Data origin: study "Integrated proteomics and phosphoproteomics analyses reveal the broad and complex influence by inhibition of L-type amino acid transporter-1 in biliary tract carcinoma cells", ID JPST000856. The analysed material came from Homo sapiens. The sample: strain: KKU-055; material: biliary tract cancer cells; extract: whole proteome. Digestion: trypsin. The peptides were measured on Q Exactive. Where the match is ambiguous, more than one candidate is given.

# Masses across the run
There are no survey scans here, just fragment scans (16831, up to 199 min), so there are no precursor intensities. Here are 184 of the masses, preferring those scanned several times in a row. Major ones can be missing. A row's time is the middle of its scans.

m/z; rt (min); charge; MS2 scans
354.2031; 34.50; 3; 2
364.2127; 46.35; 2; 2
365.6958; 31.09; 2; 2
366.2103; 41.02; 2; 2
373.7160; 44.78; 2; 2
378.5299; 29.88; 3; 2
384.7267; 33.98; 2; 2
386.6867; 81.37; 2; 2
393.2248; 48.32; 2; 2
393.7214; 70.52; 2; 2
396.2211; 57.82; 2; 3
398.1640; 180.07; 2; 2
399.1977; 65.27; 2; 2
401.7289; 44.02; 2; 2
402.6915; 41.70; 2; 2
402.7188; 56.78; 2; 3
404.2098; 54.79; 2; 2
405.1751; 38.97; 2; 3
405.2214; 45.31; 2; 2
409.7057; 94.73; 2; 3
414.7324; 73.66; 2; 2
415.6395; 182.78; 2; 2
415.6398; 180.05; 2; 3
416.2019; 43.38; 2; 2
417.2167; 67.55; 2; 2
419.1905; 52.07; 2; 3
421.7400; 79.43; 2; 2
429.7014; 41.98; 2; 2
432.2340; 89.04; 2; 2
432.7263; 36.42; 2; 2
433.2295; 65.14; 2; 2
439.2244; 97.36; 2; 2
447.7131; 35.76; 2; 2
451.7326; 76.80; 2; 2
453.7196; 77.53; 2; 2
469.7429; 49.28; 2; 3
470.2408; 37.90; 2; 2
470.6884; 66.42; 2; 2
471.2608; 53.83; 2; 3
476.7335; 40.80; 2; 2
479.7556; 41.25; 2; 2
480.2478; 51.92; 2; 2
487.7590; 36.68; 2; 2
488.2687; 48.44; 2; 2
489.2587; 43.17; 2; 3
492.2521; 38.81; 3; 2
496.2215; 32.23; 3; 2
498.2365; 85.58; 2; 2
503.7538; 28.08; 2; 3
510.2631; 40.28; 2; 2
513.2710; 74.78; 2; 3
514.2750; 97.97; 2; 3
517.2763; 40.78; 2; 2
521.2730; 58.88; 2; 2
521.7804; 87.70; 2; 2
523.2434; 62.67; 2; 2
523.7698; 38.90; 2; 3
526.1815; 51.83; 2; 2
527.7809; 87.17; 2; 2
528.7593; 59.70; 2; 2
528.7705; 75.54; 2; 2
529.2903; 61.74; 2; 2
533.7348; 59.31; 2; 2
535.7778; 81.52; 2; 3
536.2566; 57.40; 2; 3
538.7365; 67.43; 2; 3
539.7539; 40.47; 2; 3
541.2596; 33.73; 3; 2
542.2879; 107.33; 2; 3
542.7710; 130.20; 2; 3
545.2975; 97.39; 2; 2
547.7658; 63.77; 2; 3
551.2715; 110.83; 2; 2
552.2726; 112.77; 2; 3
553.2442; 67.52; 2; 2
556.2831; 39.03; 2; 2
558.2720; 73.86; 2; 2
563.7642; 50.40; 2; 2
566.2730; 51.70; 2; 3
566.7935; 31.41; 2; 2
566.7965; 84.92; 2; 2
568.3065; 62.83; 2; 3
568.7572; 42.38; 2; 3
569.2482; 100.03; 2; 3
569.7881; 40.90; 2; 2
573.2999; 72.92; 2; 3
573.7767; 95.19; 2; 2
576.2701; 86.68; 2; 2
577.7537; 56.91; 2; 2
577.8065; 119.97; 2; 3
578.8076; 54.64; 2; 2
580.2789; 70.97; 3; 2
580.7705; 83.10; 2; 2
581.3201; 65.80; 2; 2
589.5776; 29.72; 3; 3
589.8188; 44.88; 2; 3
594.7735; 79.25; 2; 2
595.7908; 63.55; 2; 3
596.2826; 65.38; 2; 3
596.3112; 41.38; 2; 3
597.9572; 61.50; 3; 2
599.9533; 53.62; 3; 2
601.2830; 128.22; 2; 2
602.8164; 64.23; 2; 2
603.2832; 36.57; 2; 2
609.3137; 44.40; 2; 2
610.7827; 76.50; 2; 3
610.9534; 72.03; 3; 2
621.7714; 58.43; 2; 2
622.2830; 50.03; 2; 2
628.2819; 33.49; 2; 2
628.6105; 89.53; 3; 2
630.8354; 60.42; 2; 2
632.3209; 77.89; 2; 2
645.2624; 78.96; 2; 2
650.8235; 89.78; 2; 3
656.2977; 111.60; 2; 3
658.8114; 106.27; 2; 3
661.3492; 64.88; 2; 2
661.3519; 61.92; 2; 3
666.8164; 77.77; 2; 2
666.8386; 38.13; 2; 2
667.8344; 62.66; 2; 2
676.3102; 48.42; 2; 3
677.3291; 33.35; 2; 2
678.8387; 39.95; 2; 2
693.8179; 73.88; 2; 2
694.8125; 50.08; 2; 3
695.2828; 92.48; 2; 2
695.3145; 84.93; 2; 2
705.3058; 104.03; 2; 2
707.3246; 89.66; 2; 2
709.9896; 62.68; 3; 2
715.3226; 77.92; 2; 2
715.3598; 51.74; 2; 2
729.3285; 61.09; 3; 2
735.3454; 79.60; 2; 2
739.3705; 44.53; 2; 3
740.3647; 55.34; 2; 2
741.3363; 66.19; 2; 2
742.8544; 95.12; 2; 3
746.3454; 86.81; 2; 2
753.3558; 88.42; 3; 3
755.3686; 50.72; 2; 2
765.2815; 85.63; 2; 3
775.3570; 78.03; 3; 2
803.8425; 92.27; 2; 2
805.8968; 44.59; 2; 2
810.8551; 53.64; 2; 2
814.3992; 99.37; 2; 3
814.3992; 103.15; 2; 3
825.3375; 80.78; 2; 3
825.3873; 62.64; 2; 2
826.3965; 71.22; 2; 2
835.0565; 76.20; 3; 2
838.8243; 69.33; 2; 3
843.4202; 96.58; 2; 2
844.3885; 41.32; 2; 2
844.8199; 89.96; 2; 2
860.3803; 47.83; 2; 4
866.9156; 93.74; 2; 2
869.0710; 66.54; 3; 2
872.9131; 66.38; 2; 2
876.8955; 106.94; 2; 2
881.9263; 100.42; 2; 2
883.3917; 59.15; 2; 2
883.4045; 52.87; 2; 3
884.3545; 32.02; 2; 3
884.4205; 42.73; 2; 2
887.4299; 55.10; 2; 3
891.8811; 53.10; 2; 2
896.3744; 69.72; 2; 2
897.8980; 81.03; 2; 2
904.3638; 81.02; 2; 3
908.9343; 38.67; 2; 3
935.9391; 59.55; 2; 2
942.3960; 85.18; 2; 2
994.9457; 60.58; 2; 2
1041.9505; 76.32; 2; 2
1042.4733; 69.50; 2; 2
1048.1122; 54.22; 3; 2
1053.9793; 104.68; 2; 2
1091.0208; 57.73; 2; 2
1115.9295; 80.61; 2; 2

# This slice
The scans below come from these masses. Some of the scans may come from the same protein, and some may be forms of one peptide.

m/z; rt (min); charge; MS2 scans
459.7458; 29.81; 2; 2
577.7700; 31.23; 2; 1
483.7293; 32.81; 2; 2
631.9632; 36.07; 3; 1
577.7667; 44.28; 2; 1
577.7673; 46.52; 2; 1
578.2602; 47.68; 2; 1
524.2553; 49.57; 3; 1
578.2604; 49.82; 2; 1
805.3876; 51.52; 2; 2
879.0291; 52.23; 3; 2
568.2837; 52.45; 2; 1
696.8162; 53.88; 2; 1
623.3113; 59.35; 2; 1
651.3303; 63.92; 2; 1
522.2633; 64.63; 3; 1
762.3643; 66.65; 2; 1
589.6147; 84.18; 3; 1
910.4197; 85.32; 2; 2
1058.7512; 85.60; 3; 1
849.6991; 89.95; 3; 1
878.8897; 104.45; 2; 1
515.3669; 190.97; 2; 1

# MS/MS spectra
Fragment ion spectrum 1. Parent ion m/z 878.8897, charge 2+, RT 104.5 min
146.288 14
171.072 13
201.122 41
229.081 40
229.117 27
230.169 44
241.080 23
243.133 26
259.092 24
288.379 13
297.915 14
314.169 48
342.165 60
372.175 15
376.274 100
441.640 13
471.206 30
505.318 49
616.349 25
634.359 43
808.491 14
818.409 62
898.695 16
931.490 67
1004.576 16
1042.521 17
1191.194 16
Assignment: (+42.01)-ADLEEQLS(+79.97)DEEK(+229.16) 99%
Ion assignments: 376.274 [y1], 931.490 [y6-H3PO4], 818.409 [y5-H3PO4], 342.165 [b3], 505.318 [y2], 314.169 [a3], 230.169 [tag ion], 634.359 [y3], 201.122 [int DL-CO], 229.081 [b2], 471.206 [b4], 229.117 [int DL], 243.133 [int LE], 616.349 [y3-H2O], 259.092 [int EE], 241.080 [int EE-H2O], 372.175 [int LEE]

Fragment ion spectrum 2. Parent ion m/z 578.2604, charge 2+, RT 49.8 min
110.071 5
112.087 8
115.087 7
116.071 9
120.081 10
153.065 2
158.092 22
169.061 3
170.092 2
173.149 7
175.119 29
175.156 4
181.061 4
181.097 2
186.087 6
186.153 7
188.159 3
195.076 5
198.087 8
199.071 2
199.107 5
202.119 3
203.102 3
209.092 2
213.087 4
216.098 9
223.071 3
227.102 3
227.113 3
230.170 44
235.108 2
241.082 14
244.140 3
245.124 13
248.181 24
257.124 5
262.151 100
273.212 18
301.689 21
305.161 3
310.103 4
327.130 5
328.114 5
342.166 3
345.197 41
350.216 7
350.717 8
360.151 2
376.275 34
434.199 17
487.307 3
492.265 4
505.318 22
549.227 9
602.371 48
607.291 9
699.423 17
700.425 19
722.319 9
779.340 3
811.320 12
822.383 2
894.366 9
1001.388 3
Assignment: (+229.16)-N(+0.98)FDN(+0.98)GDSR 99%
Ion assignments: 262.151 [y2], 230.170 [tag ion], 345.197 [b1], 175.119 [y1], 158.092 [y1-NH3], 434.199 [y4], 245.124 [y2-NH3], 811.320 [y7], 120.081 [immonium F], 549.227 [y5], 607.291 [b3], 894.366 [b6], 722.319 [b4], 112.087 [immonium R-NH3], 492.265 [b2], 779.340 [b5], 244.140 [y2-H2O], 360.151 [y3-NH3], 209.092 [y4-NH3++]

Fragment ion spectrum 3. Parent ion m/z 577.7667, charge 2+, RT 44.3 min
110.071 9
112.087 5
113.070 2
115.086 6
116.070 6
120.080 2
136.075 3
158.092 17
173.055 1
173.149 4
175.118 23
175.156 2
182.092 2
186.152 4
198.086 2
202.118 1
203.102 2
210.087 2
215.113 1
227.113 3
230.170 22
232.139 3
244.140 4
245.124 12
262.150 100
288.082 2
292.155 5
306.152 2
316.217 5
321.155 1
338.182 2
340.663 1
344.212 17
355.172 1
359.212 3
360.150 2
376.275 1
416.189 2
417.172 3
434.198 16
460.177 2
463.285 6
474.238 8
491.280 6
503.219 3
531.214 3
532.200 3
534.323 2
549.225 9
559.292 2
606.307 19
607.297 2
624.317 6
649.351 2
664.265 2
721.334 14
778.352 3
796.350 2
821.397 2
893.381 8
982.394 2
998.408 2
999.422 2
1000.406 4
Compared with scan 2, the neutral mass is about 0.99 Da lighter. Recurring here: scan 2's y1, y2, y4 and y5. Moved by the same mass: scan 2's b1 to 344.212, b2 to 491.280, b3 to 606.307, b4 to 721.334, b5 to 778.352.
Assignment: (+229.16)-NFDN(+0.98)GDSR 99%
Ion assignments: 262.150 [y2], 175.118 [y1], 230.170 [tag ion], 606.307 [b3], 344.212 [b1], 158.092 [y1-NH3], 434.198 [y4], 721.334 [b4], 245.124 [y2-NH3], 549.225 [y5], 893.381 [b6], 491.280 [b2], 463.285 [a2], 112.087 [immonium R-NH3], 316.217 [a1], 244.140 [y2-H2O], 531.214 [y5-H2O], 532.200 [y5-NH3], 417.172 [y4-NH3], 778.352 [b5], 360.150 [y3-NH3], 288.082 [int DN(+0.98)G], 416.189 [y4-H2O], 120.080 [immonium F], 173.055 [int N(+0.98)G]

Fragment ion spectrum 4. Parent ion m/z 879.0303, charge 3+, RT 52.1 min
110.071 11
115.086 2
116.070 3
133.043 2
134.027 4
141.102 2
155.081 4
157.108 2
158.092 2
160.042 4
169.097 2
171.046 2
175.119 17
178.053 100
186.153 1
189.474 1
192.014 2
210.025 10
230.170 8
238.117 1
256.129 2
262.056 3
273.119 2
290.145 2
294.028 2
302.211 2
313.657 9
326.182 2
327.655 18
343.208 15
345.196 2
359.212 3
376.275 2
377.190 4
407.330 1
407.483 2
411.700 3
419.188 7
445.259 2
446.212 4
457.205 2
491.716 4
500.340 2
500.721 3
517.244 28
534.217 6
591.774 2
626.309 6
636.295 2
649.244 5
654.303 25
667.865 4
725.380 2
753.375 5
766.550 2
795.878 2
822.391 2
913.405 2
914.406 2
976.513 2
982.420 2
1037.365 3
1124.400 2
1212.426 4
Assignment: (+229.16)-DGDHVC(+57.02)SPTGPASSSGEDDDEDR via the M+1 peak 99%
Ion assignments: 517.244 [b3], 654.303 [b4], 327.655 [b4++], 175.119 [y1], 110.071 [immonium H], 230.170 [tag ion], 419.188 [y3], 626.309 [a4], 534.217 [y4], 649.244 [y5], 753.375 [b5], 377.190 [b5++], 491.716 [b7-H2O++], 500.721 [b7++], 1037.365 [y9], 914.406 [b6 iso1], 345.196 [b1], 1124.400 [y10], 457.205 [b6++], 157.108 [y1-H2O], 273.119 [y2-NH3], 256.129 [int PTG], 133.043 [immonium C(cam)], 158.092 [y1-NH3], 725.380 [a5], 982.420 [b7-H2O], 636.295 [b4-H2O], 290.145 [y2], 913.405 [b6], 238.117 [int PTG-H2O]

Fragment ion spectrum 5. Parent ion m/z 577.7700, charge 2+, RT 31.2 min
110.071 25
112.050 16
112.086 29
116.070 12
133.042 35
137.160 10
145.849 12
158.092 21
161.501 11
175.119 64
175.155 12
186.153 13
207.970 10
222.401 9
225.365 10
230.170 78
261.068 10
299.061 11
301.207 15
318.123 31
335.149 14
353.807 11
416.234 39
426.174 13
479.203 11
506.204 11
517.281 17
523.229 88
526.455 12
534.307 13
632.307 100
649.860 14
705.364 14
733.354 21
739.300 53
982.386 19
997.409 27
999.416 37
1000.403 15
Assignment: (+229.16)-ADTDTSC(+57.02)R 99%
Ion assignments: 632.307 [b4], 523.229 [y4], 230.170 [tag ion], 175.119 [y1], 739.300 [y6], 416.234 [b2], 133.042 [immonium C(cam)], 318.123 [y2-NH3], 112.086 [immonium R-NH3], 733.354 [b5], 158.092 [y1-NH3], 517.281 [b3], 301.207 [b1], 705.364 [a5], 335.149 [y2], 506.204 [y4-NH3]

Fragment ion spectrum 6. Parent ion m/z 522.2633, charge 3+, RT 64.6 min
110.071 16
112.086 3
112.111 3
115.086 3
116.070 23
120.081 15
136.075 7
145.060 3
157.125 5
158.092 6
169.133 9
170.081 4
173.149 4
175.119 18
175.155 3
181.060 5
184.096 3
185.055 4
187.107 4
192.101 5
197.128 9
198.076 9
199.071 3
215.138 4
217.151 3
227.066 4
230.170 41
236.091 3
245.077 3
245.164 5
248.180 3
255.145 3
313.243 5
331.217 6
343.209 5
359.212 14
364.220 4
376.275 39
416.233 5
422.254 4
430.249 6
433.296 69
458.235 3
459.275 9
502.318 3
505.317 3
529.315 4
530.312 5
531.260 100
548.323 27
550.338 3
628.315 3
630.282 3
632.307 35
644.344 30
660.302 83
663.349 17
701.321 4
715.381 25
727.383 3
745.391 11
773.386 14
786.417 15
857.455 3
Assignment: (+229.16)-EGDELEDN(+0.98)GK(+229.16) 99%
Ion assignments: 531.260 [b3], 660.302 [b4], 433.296 [y2], 230.170 [tag ion], 376.275 [y1], 632.307 [a4], 548.323 [y3], 663.349 [y4], 359.212 [b1], 773.386 [b5], 745.391 [a5], 331.217 [a1], 416.233 [b2], 530.312 [y3-H2O], 227.066 [int DE-H2O], 245.077 [int DE], 217.151 [y2++]

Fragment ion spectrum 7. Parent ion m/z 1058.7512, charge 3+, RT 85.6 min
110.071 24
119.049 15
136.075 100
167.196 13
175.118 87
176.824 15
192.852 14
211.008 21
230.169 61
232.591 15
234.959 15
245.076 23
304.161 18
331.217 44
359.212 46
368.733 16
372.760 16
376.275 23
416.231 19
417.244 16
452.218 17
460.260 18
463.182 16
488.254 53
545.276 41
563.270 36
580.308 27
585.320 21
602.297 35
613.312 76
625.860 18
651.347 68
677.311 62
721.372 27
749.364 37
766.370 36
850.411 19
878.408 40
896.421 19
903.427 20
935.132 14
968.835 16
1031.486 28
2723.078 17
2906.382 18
Assignment: (+229.16)-EGM(+15.99)NPS(+79.97)YDEYADSDEDQHDAYLER 60%; or (+229.16)-EGM(+15.99)NPSY(+79.97)DEYADSDEDQHDAYLER 20%; or (+229.16)-EGM(+15.99)NPSYDEYADS(+79.97)DEDQHDAYLER 10%; or (+229.16)-EGM(+15.99)NPSYDEY(+79.97)ADSDEDQHDAYLER 10%
Same sequence; the site is what is uncertain.
Ion assignments, assuming the first: 136.075 [immonium Y], 175.118 [y1], 613.312 [b4-CH4SO], 651.347 [y5], 677.311 [b4], 230.169 [tag ion], 359.212 [b1], 331.217 [a1], 766.370 [y6], 563.270 [b3], 1031.486 [y8], 580.308 [y4], 110.071 [immonium H], 245.076 [int DE], 903.427 [y7], 416.231 [b2], 304.161 [y2], 452.218 [y7++], 417.244 [y3]

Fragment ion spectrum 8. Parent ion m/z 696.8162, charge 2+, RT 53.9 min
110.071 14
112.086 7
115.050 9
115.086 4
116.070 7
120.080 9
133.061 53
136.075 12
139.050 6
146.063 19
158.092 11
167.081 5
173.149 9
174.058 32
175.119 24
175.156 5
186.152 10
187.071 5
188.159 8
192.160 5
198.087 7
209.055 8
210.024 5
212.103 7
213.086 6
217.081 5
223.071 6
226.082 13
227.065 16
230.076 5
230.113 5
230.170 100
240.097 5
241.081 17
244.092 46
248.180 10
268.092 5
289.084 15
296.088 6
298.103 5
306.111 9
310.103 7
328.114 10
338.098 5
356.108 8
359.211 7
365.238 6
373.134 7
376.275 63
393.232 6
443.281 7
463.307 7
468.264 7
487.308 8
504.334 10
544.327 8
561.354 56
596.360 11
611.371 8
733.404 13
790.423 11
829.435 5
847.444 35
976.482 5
Assignment: (+42.01)-MDQEGGGDGQK(+229.16) 99%
Ion assignments: 230.170 [tag ion], 376.275 [y1], 561.354 [y3], 244.092 [int EGG], 847.444 [y7], 174.058 [b1], 146.063 [a1], 289.084 [b2], 226.082 [int EGG-H2O], 733.404 [y5], 790.423 [y6], 504.334 [y2], 487.308 [y2-NH3], 544.327 [y3-NH3], 373.134 [int DQE], 829.435 [y7-H2O], 976.482 [y8], 230.076 [int GGD]

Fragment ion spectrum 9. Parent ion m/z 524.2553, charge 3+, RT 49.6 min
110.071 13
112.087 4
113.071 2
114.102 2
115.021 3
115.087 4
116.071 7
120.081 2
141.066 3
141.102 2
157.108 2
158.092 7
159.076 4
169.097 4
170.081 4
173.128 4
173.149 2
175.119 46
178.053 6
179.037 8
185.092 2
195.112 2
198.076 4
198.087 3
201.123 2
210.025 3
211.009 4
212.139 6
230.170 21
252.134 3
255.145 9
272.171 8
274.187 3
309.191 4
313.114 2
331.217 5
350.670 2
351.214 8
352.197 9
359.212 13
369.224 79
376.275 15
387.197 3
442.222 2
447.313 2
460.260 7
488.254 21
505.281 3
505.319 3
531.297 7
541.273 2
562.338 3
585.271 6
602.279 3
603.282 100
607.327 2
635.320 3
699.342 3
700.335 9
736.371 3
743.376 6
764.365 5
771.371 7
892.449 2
Assignment: (+229.16)-EEDPATGTGDPPR 99%
Ion assignments: 603.282 [b3], 369.224 [y3], 175.119 [y1], 488.254 [b2], 230.170 [tag ion], 359.212 [b1], 352.197 [y3-NH3], 255.145 [y2-NH3], 700.335 [b4], 272.171 [y2], 351.214 [y3-H2O], 771.371 [b5], 158.092 [y1-NH3], 460.260 [a2], 743.376 [a5], 585.271 [b3-H2O], 331.217 [a1], 159.076 [int TG], 112.087 [immonium R-NH3], 169.097 [int PA], 699.342 [y7], 141.066 [int TG-H2O], 141.102 [int PA-CO], 157.108 [y1-H2O], 195.112 [int PP], 541.273 [y5]

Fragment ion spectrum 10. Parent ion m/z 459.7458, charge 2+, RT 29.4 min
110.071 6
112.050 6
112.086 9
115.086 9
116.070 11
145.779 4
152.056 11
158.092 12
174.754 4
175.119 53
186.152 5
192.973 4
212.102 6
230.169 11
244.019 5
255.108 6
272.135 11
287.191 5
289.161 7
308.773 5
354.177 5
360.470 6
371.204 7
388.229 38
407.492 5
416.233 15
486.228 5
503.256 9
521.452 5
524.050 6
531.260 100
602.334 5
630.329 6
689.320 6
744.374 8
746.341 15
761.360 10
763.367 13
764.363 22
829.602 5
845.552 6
Assignment: (+229.16)-GQ(+0.98)DAAAR 90%
Ion assignments: 531.260 [b3], 175.119 [y1], 388.229 [y4], 416.233 [b2], 158.092 [y1-NH3], 230.169 [tag ion], 503.256 [y5], 112.086 [immonium R-NH3], 744.374 [b6], 371.204 [y4-NH3], 287.191 [b1], 486.228 [y5-NH3]

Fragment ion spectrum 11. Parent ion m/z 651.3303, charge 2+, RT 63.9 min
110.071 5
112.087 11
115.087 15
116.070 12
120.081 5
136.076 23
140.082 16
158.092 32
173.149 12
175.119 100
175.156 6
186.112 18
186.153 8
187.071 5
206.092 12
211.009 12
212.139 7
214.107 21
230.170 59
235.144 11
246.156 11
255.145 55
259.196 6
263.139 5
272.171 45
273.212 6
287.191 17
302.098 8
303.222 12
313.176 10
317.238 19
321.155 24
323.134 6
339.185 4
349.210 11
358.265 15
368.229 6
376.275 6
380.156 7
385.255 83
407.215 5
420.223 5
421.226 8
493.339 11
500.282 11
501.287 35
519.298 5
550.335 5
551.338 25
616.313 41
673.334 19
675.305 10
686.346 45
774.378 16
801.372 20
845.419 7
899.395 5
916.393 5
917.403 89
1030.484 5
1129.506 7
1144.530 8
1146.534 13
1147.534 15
Assignment: (+229.16)-GVDDGEDIPR 99%
Ion assignments: 175.119 [y1], 917.403 [b7], 385.255 [y3], 230.170 [tag ion], 255.145 [y2-NH3], 686.346 [y6], 272.171 [y2], 616.313 [b4], 501.287 [b3], 158.092 [y1-NH3], 801.372 [y7], 673.334 [b5], 287.191 [b1], 358.265 [a2], 500.282 [y4], 112.087 [immonium R-NH3], 302.098 [int DGE], 368.229 [y3-NH3], 259.196 [a1], 899.395 [b7-H2O], 916.393 [y8], 187.071 [int GE], 1030.484 [b8]

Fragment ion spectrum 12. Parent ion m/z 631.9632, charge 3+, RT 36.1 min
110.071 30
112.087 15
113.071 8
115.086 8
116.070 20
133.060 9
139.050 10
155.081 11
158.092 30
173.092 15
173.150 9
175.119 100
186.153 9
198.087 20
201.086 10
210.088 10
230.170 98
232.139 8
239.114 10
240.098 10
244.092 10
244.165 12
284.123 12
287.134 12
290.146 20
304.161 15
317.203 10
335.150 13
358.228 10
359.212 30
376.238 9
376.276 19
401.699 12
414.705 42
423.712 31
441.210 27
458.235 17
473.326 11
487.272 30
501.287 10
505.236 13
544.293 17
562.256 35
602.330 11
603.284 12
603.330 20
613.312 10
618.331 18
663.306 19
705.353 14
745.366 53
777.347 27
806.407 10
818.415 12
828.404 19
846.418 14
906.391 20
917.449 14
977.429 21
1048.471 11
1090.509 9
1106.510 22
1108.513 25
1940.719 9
Assignment: (+229.16)-EQGSNTAAENTGSNER 99%
Ion assignments: 175.119 [y1], 230.170 [tag ion], 745.366 [b5], 562.256 [y5], 487.272 [b2], 359.212 [b1], 158.092 [y1-NH3], 777.347 [y7], 977.429 [y9], 906.391 [y8], 663.306 [y6], 828.404 [b6-H2O], 544.293 [b3], 304.161 [y2], 112.087 [immonium R-NH3], 173.092 [int TA], 917.449 [b7], 846.418 [b6], 505.236 [y4], 287.134 [y2-NH3], 818.415 [a6], 1048.471 [y10], 155.081 [int TA-H2O], 201.086 [int AE], 244.092 [int EN], 613.312 [b4-H2O]

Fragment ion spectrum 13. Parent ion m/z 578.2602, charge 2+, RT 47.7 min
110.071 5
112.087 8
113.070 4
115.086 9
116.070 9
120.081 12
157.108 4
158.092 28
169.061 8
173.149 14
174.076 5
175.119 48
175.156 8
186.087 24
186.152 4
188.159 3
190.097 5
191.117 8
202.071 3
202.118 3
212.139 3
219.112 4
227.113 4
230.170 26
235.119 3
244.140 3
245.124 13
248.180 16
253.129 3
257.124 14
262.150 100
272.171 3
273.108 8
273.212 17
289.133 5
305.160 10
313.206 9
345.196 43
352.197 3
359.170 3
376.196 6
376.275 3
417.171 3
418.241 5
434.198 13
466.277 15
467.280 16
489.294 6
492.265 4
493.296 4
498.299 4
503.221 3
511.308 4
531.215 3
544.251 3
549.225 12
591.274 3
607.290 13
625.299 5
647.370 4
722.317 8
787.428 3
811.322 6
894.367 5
The same precursor as scan 2, but 2 min earlier. Shared peaks include scan 2's b3, b4, b6, y1, y2, y4, y5 and y7.
Assignment: (+229.16)-N(+0.98)FDN(+0.98)GDSR 99%
Ion assignments: 262.150 [y2], 175.119 [y1], 345.196 [b1], 158.092 [y1-NH3], 230.170 [tag ion], 245.124 [y2-NH3], 434.198 [y4], 607.290 [b3], 549.225 [y5], 120.081 [immonium F], 722.317 [b4], 112.087 [immonium R-NH3], 811.322 [y7], 894.367 [b6], 157.108 [y1-H2O], 492.265 [b2], 417.171 [y4-NH3], 244.140 [y2-H2O], 359.170 [y3-H2O], 531.215 [y5-H2O]

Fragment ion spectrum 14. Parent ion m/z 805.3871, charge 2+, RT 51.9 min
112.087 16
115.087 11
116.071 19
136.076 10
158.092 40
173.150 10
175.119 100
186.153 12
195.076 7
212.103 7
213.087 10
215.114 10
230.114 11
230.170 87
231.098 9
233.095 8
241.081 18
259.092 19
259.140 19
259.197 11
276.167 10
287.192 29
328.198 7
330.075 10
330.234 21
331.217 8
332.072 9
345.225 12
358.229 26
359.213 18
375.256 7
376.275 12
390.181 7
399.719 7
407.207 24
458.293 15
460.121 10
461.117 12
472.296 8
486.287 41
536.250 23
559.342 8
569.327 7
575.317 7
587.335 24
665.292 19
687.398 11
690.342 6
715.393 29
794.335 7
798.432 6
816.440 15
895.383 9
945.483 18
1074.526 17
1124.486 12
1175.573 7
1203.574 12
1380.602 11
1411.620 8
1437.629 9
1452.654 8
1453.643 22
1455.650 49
Assignment: (+229.16)-GAQTQTEEEMTR 99%
Ion assignments: 175.119 [y1], 230.170 [tag ion], 486.287 [b3], 158.092 [y1-NH3], 287.192 [b1], 715.393 [b5], 358.229 [b2], 407.207 [y3], 587.335 [b4], 536.250 [y4], 330.234 [a2], 665.292 [y5], 259.092 [int EE], 259.140 [y2-NH3], 241.081 [int EE-H2O], 945.483 [b7], 1074.526 [b8], 112.087 [immonium R-NH3], 816.440 [b6], 458.293 [a3], 1124.486 [y9], 1203.574 [b9], 230.114 [int QT], 687.398 [a5], 259.197 [a1], 276.167 [y2], 213.087 [int TE-H2O], 895.383 [y7], 231.098 [int TE], 559.342 [a4], 233.095 [int MT], 569.327 [b4-H2O], 390.181 [y3-NH3], 212.103 [int QT-H2O], 1175.573 [a9], 794.335 [y6], 798.432 [b6-H2O]

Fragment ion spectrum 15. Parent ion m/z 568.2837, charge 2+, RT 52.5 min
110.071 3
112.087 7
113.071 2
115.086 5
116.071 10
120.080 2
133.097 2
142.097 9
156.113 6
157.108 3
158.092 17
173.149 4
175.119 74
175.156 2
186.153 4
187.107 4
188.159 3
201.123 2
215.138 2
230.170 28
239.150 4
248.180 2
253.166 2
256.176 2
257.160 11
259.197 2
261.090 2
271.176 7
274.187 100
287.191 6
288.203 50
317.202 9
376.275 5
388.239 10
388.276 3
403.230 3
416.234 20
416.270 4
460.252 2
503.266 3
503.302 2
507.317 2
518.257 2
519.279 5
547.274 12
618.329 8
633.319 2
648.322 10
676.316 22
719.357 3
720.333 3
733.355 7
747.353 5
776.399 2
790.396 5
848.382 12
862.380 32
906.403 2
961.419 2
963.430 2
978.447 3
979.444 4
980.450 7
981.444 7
Assignment: (+229.16)-GEMEADVR 99%
Ion assignments: 274.187 [y2], 175.119 [y1], 862.380 [b6], 230.170 [tag ion], 676.316 [b4], 416.234 [b2], 158.092 [y1-NH3], 547.274 [b3], 257.160 [y2-NH3], 388.239 [a2], 648.322 [a4], 112.087 [immonium R-NH3], 287.191 [b1], 747.353 [b5], 519.279 [a3], 719.357 [a5], 157.108 [y1-H2O], 720.333 [y6], 256.176 [y2-H2O], 259.197 [a1], 261.090 [int EM], 460.252 [y4]

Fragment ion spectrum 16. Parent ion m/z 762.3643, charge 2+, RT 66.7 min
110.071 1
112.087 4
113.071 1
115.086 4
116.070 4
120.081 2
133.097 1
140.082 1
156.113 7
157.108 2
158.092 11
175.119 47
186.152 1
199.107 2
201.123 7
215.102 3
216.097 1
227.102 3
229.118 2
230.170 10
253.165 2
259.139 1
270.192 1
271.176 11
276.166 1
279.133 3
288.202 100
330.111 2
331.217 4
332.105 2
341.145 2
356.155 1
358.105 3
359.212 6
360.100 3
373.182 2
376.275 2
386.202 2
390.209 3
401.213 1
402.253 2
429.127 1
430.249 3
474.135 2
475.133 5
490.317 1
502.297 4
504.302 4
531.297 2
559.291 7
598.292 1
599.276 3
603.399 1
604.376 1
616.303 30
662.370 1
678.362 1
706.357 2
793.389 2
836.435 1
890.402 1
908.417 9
Assignment: (+229.16)-EAEFSDPENTR 99%
Ion assignments: 175.119 [y1], 616.303 [y5], 158.092 [y1-NH3], 230.170 [tag ion], 908.417 [b6], 559.291 [b3], 359.212 [b1], 112.087 [immonium R-NH3], 331.217 [a1], 599.276 [y5-NH3], 430.249 [b2], 390.209 [y3], 341.145 [int PEN], 120.081 [immonium F], 157.108 [y1-H2O], 531.297 [a3], 373.182 [y3-NH3], 706.357 [b4], 402.253 [a2], 793.389 [b5], 890.402 [b6-H2O], 678.362 [a4], 276.166 [y2], 598.292 [y5-H2O], 259.139 [y2-NH3]

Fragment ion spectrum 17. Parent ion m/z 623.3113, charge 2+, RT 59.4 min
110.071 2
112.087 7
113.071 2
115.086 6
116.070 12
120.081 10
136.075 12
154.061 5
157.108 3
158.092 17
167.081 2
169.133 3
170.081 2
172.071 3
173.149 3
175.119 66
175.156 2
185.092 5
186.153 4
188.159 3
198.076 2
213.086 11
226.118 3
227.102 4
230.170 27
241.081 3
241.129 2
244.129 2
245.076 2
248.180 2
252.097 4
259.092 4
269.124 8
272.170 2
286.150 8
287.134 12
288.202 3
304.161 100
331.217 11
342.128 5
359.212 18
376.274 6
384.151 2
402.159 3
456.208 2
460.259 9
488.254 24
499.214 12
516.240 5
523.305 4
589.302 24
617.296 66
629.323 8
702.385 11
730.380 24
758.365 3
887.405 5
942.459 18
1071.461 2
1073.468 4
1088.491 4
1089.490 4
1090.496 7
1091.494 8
Assignment: (+229.16)-EEELPDER 99%
Ion assignments: 304.161 [y2], 175.119 [y1], 617.296 [b3], 230.170 [tag ion], 488.254 [b2], 589.302 [a3], 730.380 [b4], 359.212 [b1], 942.459 [b6], 158.092 [y1-NH3], 499.214 [y4-NH3], 287.134 [y2-NH3], 702.385 [a4], 213.086 [int PD], 331.217 [a1], 460.259 [a2], 629.323 [y5], 286.150 [y2-H2O], 112.087 [immonium R-NH3], 342.128 [int PDE], 516.240 [y4], 887.405 [y7], 185.092 [int PD-CO], 259.092 [int EE], 758.365 [y6], 157.108 [y1-H2O], 402.159 [y3-NH3], 241.081 [int EE-H2O], 245.076 [int DE]

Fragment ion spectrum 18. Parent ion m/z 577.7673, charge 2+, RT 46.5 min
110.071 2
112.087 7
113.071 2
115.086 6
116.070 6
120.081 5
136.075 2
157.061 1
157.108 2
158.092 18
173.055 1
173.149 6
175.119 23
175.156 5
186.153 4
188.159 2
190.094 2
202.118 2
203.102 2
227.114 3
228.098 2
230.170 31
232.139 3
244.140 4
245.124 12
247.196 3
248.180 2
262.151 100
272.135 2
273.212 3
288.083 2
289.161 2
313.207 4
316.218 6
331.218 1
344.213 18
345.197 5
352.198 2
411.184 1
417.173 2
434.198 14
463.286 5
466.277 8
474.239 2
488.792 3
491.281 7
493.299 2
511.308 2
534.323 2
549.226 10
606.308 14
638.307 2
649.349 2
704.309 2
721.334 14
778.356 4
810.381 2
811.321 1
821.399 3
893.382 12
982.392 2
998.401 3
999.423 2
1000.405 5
Same precursor as scan 3, but 2 min later. Recurring here: scan 3's b3, b4, b5, b6, y1, y2, y4 and y5.
Assignment: (+229.16)-NFDN(+0.98)GDSR 99%
Ion assignments: 262.151 [y2], 230.170 [tag ion], 175.119 [y1], 344.213 [b1], 158.092 [y1-NH3], 721.334 [b4], 606.308 [b3], 434.198 [y4], 893.382 [b6], 245.124 [y2-NH3], 549.226 [y5], 491.281 [b2], 112.087 [immonium R-NH3], 316.218 [a1], 120.081 [immonium F], 463.286 [a2], 778.356 [b5], 244.140 [y2-H2O], 704.309 [b4-NH3], 417.173 [y4-NH3], 157.108 [y1-H2O], 288.083 [int DN(+0.98)G], 811.321 [y7], 173.055 [int N(+0.98)G]

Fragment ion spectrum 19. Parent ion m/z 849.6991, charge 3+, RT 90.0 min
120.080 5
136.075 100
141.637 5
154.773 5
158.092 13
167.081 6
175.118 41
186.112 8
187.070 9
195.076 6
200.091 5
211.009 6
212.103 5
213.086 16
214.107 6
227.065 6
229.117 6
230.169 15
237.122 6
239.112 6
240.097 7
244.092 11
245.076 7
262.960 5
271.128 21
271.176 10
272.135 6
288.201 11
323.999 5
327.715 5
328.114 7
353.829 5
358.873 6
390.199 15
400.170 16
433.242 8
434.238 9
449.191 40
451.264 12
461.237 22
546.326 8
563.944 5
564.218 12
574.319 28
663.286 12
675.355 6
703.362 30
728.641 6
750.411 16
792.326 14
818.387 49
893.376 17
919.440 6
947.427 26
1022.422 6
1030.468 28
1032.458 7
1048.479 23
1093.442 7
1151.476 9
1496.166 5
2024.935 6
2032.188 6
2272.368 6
Assignment: (+229.16)-C(+57.02)ALEDETYADGAETEVDC(+57.02)NR 99%
Ion assignments: 136.075 [immonium Y], 818.387 [b5], 175.118 [y1], 449.191 [y3], 703.362 [b4], 1030.468 [b7-H2O], 574.319 [b3], 947.427 [b6], 1048.479 [b7], 461.237 [b2], 893.376 [y7], 230.169 [tag ion], 390.199 [b1], 792.326 [y6], 158.092 [y1-NH3], 663.286 [y5], 564.218 [y4], 244.092 [int ADG], 187.070 [int AD], 546.326 [a3], 433.242 [a2], 245.076 [int ED], 227.065 [int ED-H2O], 1022.422 [y8], 272.135 [y2-NH3], 229.117 [int EV], 919.440 [a6]

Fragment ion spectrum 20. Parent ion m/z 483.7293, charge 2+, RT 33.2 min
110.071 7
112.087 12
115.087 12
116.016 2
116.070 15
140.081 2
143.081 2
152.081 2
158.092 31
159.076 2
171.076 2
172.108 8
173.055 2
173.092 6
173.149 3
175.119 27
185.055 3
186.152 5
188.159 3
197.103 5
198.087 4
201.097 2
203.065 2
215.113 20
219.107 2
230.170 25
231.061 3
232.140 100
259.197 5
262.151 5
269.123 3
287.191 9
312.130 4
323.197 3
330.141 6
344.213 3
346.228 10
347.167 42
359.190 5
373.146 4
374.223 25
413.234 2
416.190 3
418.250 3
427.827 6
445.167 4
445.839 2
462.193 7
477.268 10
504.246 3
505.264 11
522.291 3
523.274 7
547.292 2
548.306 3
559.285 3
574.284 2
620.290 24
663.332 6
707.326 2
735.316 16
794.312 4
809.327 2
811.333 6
Assignment: (+229.16)-GSMN(+0.98)DGR 99%
Ion assignments: 232.140 [y2], 347.167 [y3], 158.092 [y1-NH3], 175.119 [y1], 230.170 [tag ion], 374.223 [b2], 620.290 [b4], 215.113 [y2-NH3], 735.316 [b5], 112.087 [immonium R-NH3], 505.264 [b3], 477.268 [a3], 346.228 [a2], 287.191 [b1], 462.193 [y4], 330.141 [y3-NH3], 259.197 [a1], 445.167 [y4-NH3], 231.061 [int N(+0.98)D], 707.326 [a5], 173.055 [int DG], 203.065 [int N(+0.98)D-CO]

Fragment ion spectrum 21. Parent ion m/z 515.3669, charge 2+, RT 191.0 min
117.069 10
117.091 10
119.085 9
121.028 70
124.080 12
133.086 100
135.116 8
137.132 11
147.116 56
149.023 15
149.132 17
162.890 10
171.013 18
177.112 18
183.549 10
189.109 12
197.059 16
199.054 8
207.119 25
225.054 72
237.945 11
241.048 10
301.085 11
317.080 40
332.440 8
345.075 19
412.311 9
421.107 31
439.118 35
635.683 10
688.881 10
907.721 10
Assignment: not identified

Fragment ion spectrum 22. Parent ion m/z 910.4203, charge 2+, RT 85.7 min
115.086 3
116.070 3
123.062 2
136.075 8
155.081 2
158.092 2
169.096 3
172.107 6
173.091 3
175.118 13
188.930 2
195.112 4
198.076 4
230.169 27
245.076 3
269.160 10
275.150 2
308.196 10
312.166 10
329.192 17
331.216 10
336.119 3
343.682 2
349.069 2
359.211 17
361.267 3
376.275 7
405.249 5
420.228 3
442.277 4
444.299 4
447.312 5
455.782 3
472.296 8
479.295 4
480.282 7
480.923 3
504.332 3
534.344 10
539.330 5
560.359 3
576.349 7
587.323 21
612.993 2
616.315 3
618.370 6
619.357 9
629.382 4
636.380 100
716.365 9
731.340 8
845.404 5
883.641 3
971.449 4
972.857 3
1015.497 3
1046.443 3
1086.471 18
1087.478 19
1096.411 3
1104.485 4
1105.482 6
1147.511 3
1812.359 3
Assignment: (+229.16)-ELDEEGS(+79.97)DPPLPGR 99%
Ion assignments: 636.380 [y6], 230.169 [tag ion], 587.323 [b3], 1087.478 [b8-H3PO4 iso1], 1086.471 [b8-H3PO4], 359.211 [b1], 329.192 [y3], 175.118 [y1], 331.216 [a1], 312.166 [y3-NH3], 308.196 [int PPL], 716.365 [b4], 619.357 [y6-NH3], 472.296 [b2], 845.404 [b5], 539.330 [y5], 405.249 [int PPLP], 195.112 [int PP], 442.277 [y4], 444.299 [a2], 971.449 [b7-H3PO4], 245.076 [int DE], 158.092 [y1-NH3], 155.081 [int PG]

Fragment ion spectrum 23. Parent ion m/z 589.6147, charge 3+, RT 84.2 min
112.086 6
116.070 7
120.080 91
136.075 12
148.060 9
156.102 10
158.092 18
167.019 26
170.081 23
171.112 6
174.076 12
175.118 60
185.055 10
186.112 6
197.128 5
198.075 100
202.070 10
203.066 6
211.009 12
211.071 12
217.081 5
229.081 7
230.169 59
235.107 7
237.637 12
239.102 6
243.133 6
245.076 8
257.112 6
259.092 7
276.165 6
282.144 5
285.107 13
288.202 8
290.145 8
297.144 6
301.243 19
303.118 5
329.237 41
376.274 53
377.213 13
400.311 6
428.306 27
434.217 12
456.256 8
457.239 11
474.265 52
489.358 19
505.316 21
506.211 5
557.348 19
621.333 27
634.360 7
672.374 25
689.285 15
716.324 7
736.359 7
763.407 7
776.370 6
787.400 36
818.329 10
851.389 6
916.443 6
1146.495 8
Assignment: (+229.16)-VVEDDEDDFPTTR 99%
Ion assignments: 120.080 [immonium F], 175.118 [y1], 230.169 [tag ion], 474.265 [y4], 329.237 [b1], 787.400 [b5], 621.333 [y5], 428.306 [b2], 672.374 [b4], 557.348 [b3], 301.243 [a1], 158.092 [y1-NH3], 377.213 [y3], 237.637 [y4++], 457.239 [y4-NH3], 456.256 [y4-H2O], 1146.495 [b8], 245.076 [int ED], 736.359 [y6], 276.165 [y2], 851.389 [y7], 400.311 [a2], 112.086 [immonium R-NH3], 916.443 [b6], 217.081 [int ED-CO]

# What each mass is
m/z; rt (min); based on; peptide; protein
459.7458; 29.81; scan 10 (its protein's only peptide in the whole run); (+229.16)-GQ(+0.98)DAAAR; FJX1 (rests on one peptide)
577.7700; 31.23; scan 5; (+229.16)-ADTDTSC(+57.02)R; IQSEC1
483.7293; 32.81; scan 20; (+229.16)-GSMN(+0.98)DGR; SSRP1
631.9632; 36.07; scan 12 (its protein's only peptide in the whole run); (+229.16)-EQGSNTAAENTGSNER; SIRPA (rests on one peptide)
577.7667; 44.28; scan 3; (+229.16)-NFDN(+0.98)GDSR; FSTL1
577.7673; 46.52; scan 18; (+229.16)-NFDN(+0.98)GDSR; FSTL1
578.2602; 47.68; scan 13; (+229.16)-N(+0.98)FDN(+0.98)GDSR; FSTL1
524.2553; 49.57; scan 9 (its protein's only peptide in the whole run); (+229.16)-EEDPATGTGDPPR; USP5 (rests on one peptide)
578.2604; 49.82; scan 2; (+229.16)-N(+0.98)FDN(+0.98)GDSR; FSTL1
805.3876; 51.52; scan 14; (+229.16)-GAQTQTEEEMTR; FSTL1
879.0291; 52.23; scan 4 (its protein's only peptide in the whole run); (+229.16)-DGDHVC(+57.02)SPTGPASSSGEDDDEDR via the M+1 peak; DDHD1 (rests on one peptide)
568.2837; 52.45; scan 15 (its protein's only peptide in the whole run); (+229.16)-GEMEADVR; MPP2 (rests on one peptide)
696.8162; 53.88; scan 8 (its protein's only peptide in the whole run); (+42.01)-MDQEGGGDGQK(+229.16); SETD1A (rests on one peptide)
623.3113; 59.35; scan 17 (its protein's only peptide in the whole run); (+229.16)-EEELPDER; DDHD1 (rests on one peptide)
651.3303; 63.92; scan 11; (+229.16)-GVDDGEDIPR; IQSEC1
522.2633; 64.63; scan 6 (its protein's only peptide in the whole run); (+229.16)-EGDELEDN(+0.98)GK(+229.16); AP3B1 (rests on one peptide)
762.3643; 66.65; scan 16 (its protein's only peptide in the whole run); (+229.16)-EAEFSDPENTR; RBM20 (rests on one peptide)
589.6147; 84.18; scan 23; (+229.16)-VVEDDEDDFPTTR; CERT1
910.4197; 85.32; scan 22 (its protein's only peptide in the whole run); (+229.16)-ELDEEGS(+79.97)DPPLPGR; CHLSN (rests on one peptide)
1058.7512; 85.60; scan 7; (+229.16)-EGM(+15.99)NPS(+79.97)YDEYADSDEDQHDAYLER (site uncertain); SSRP1
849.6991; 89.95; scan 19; (+229.16)-C(+57.02)ALEDETYADGAETEVDC(+57.02)NR; FSTL1
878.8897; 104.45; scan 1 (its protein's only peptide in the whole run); (+42.01)-ADLEEQLS(+79.97)DEEK(+229.16); CAPZA2 (rests on one peptide)
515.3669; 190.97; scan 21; not assigned; -

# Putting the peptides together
- Scans 2, 3, 13, 14, 18 and 19: 3 peptides of Follistatin-related protein 1 (FSTL1, Q12841). These scans cover residues 155-162, 233-252 and 274-285 of its 308 residues.
- Scans 4 and 17: 2 peptides of Phospholipase DDHD1 (DDHD1, Q8NEL9). These scans cover residues 211-233 and 563-570 of its 900 residues.
- Scans 5 and 11: 2 peptides of IQ motif and SEC7 domain-containing protein 1 (IQSEC1, Q6DN90). These scans cover residues 353-360 and 688-697 of its 963 residues.
- Scans 7 and 20: 2 peptides of FACT complex subunit SSRP1 (SSRP1, Q08945). These scans cover residues 16-22 and 432-455 of its 709 residues.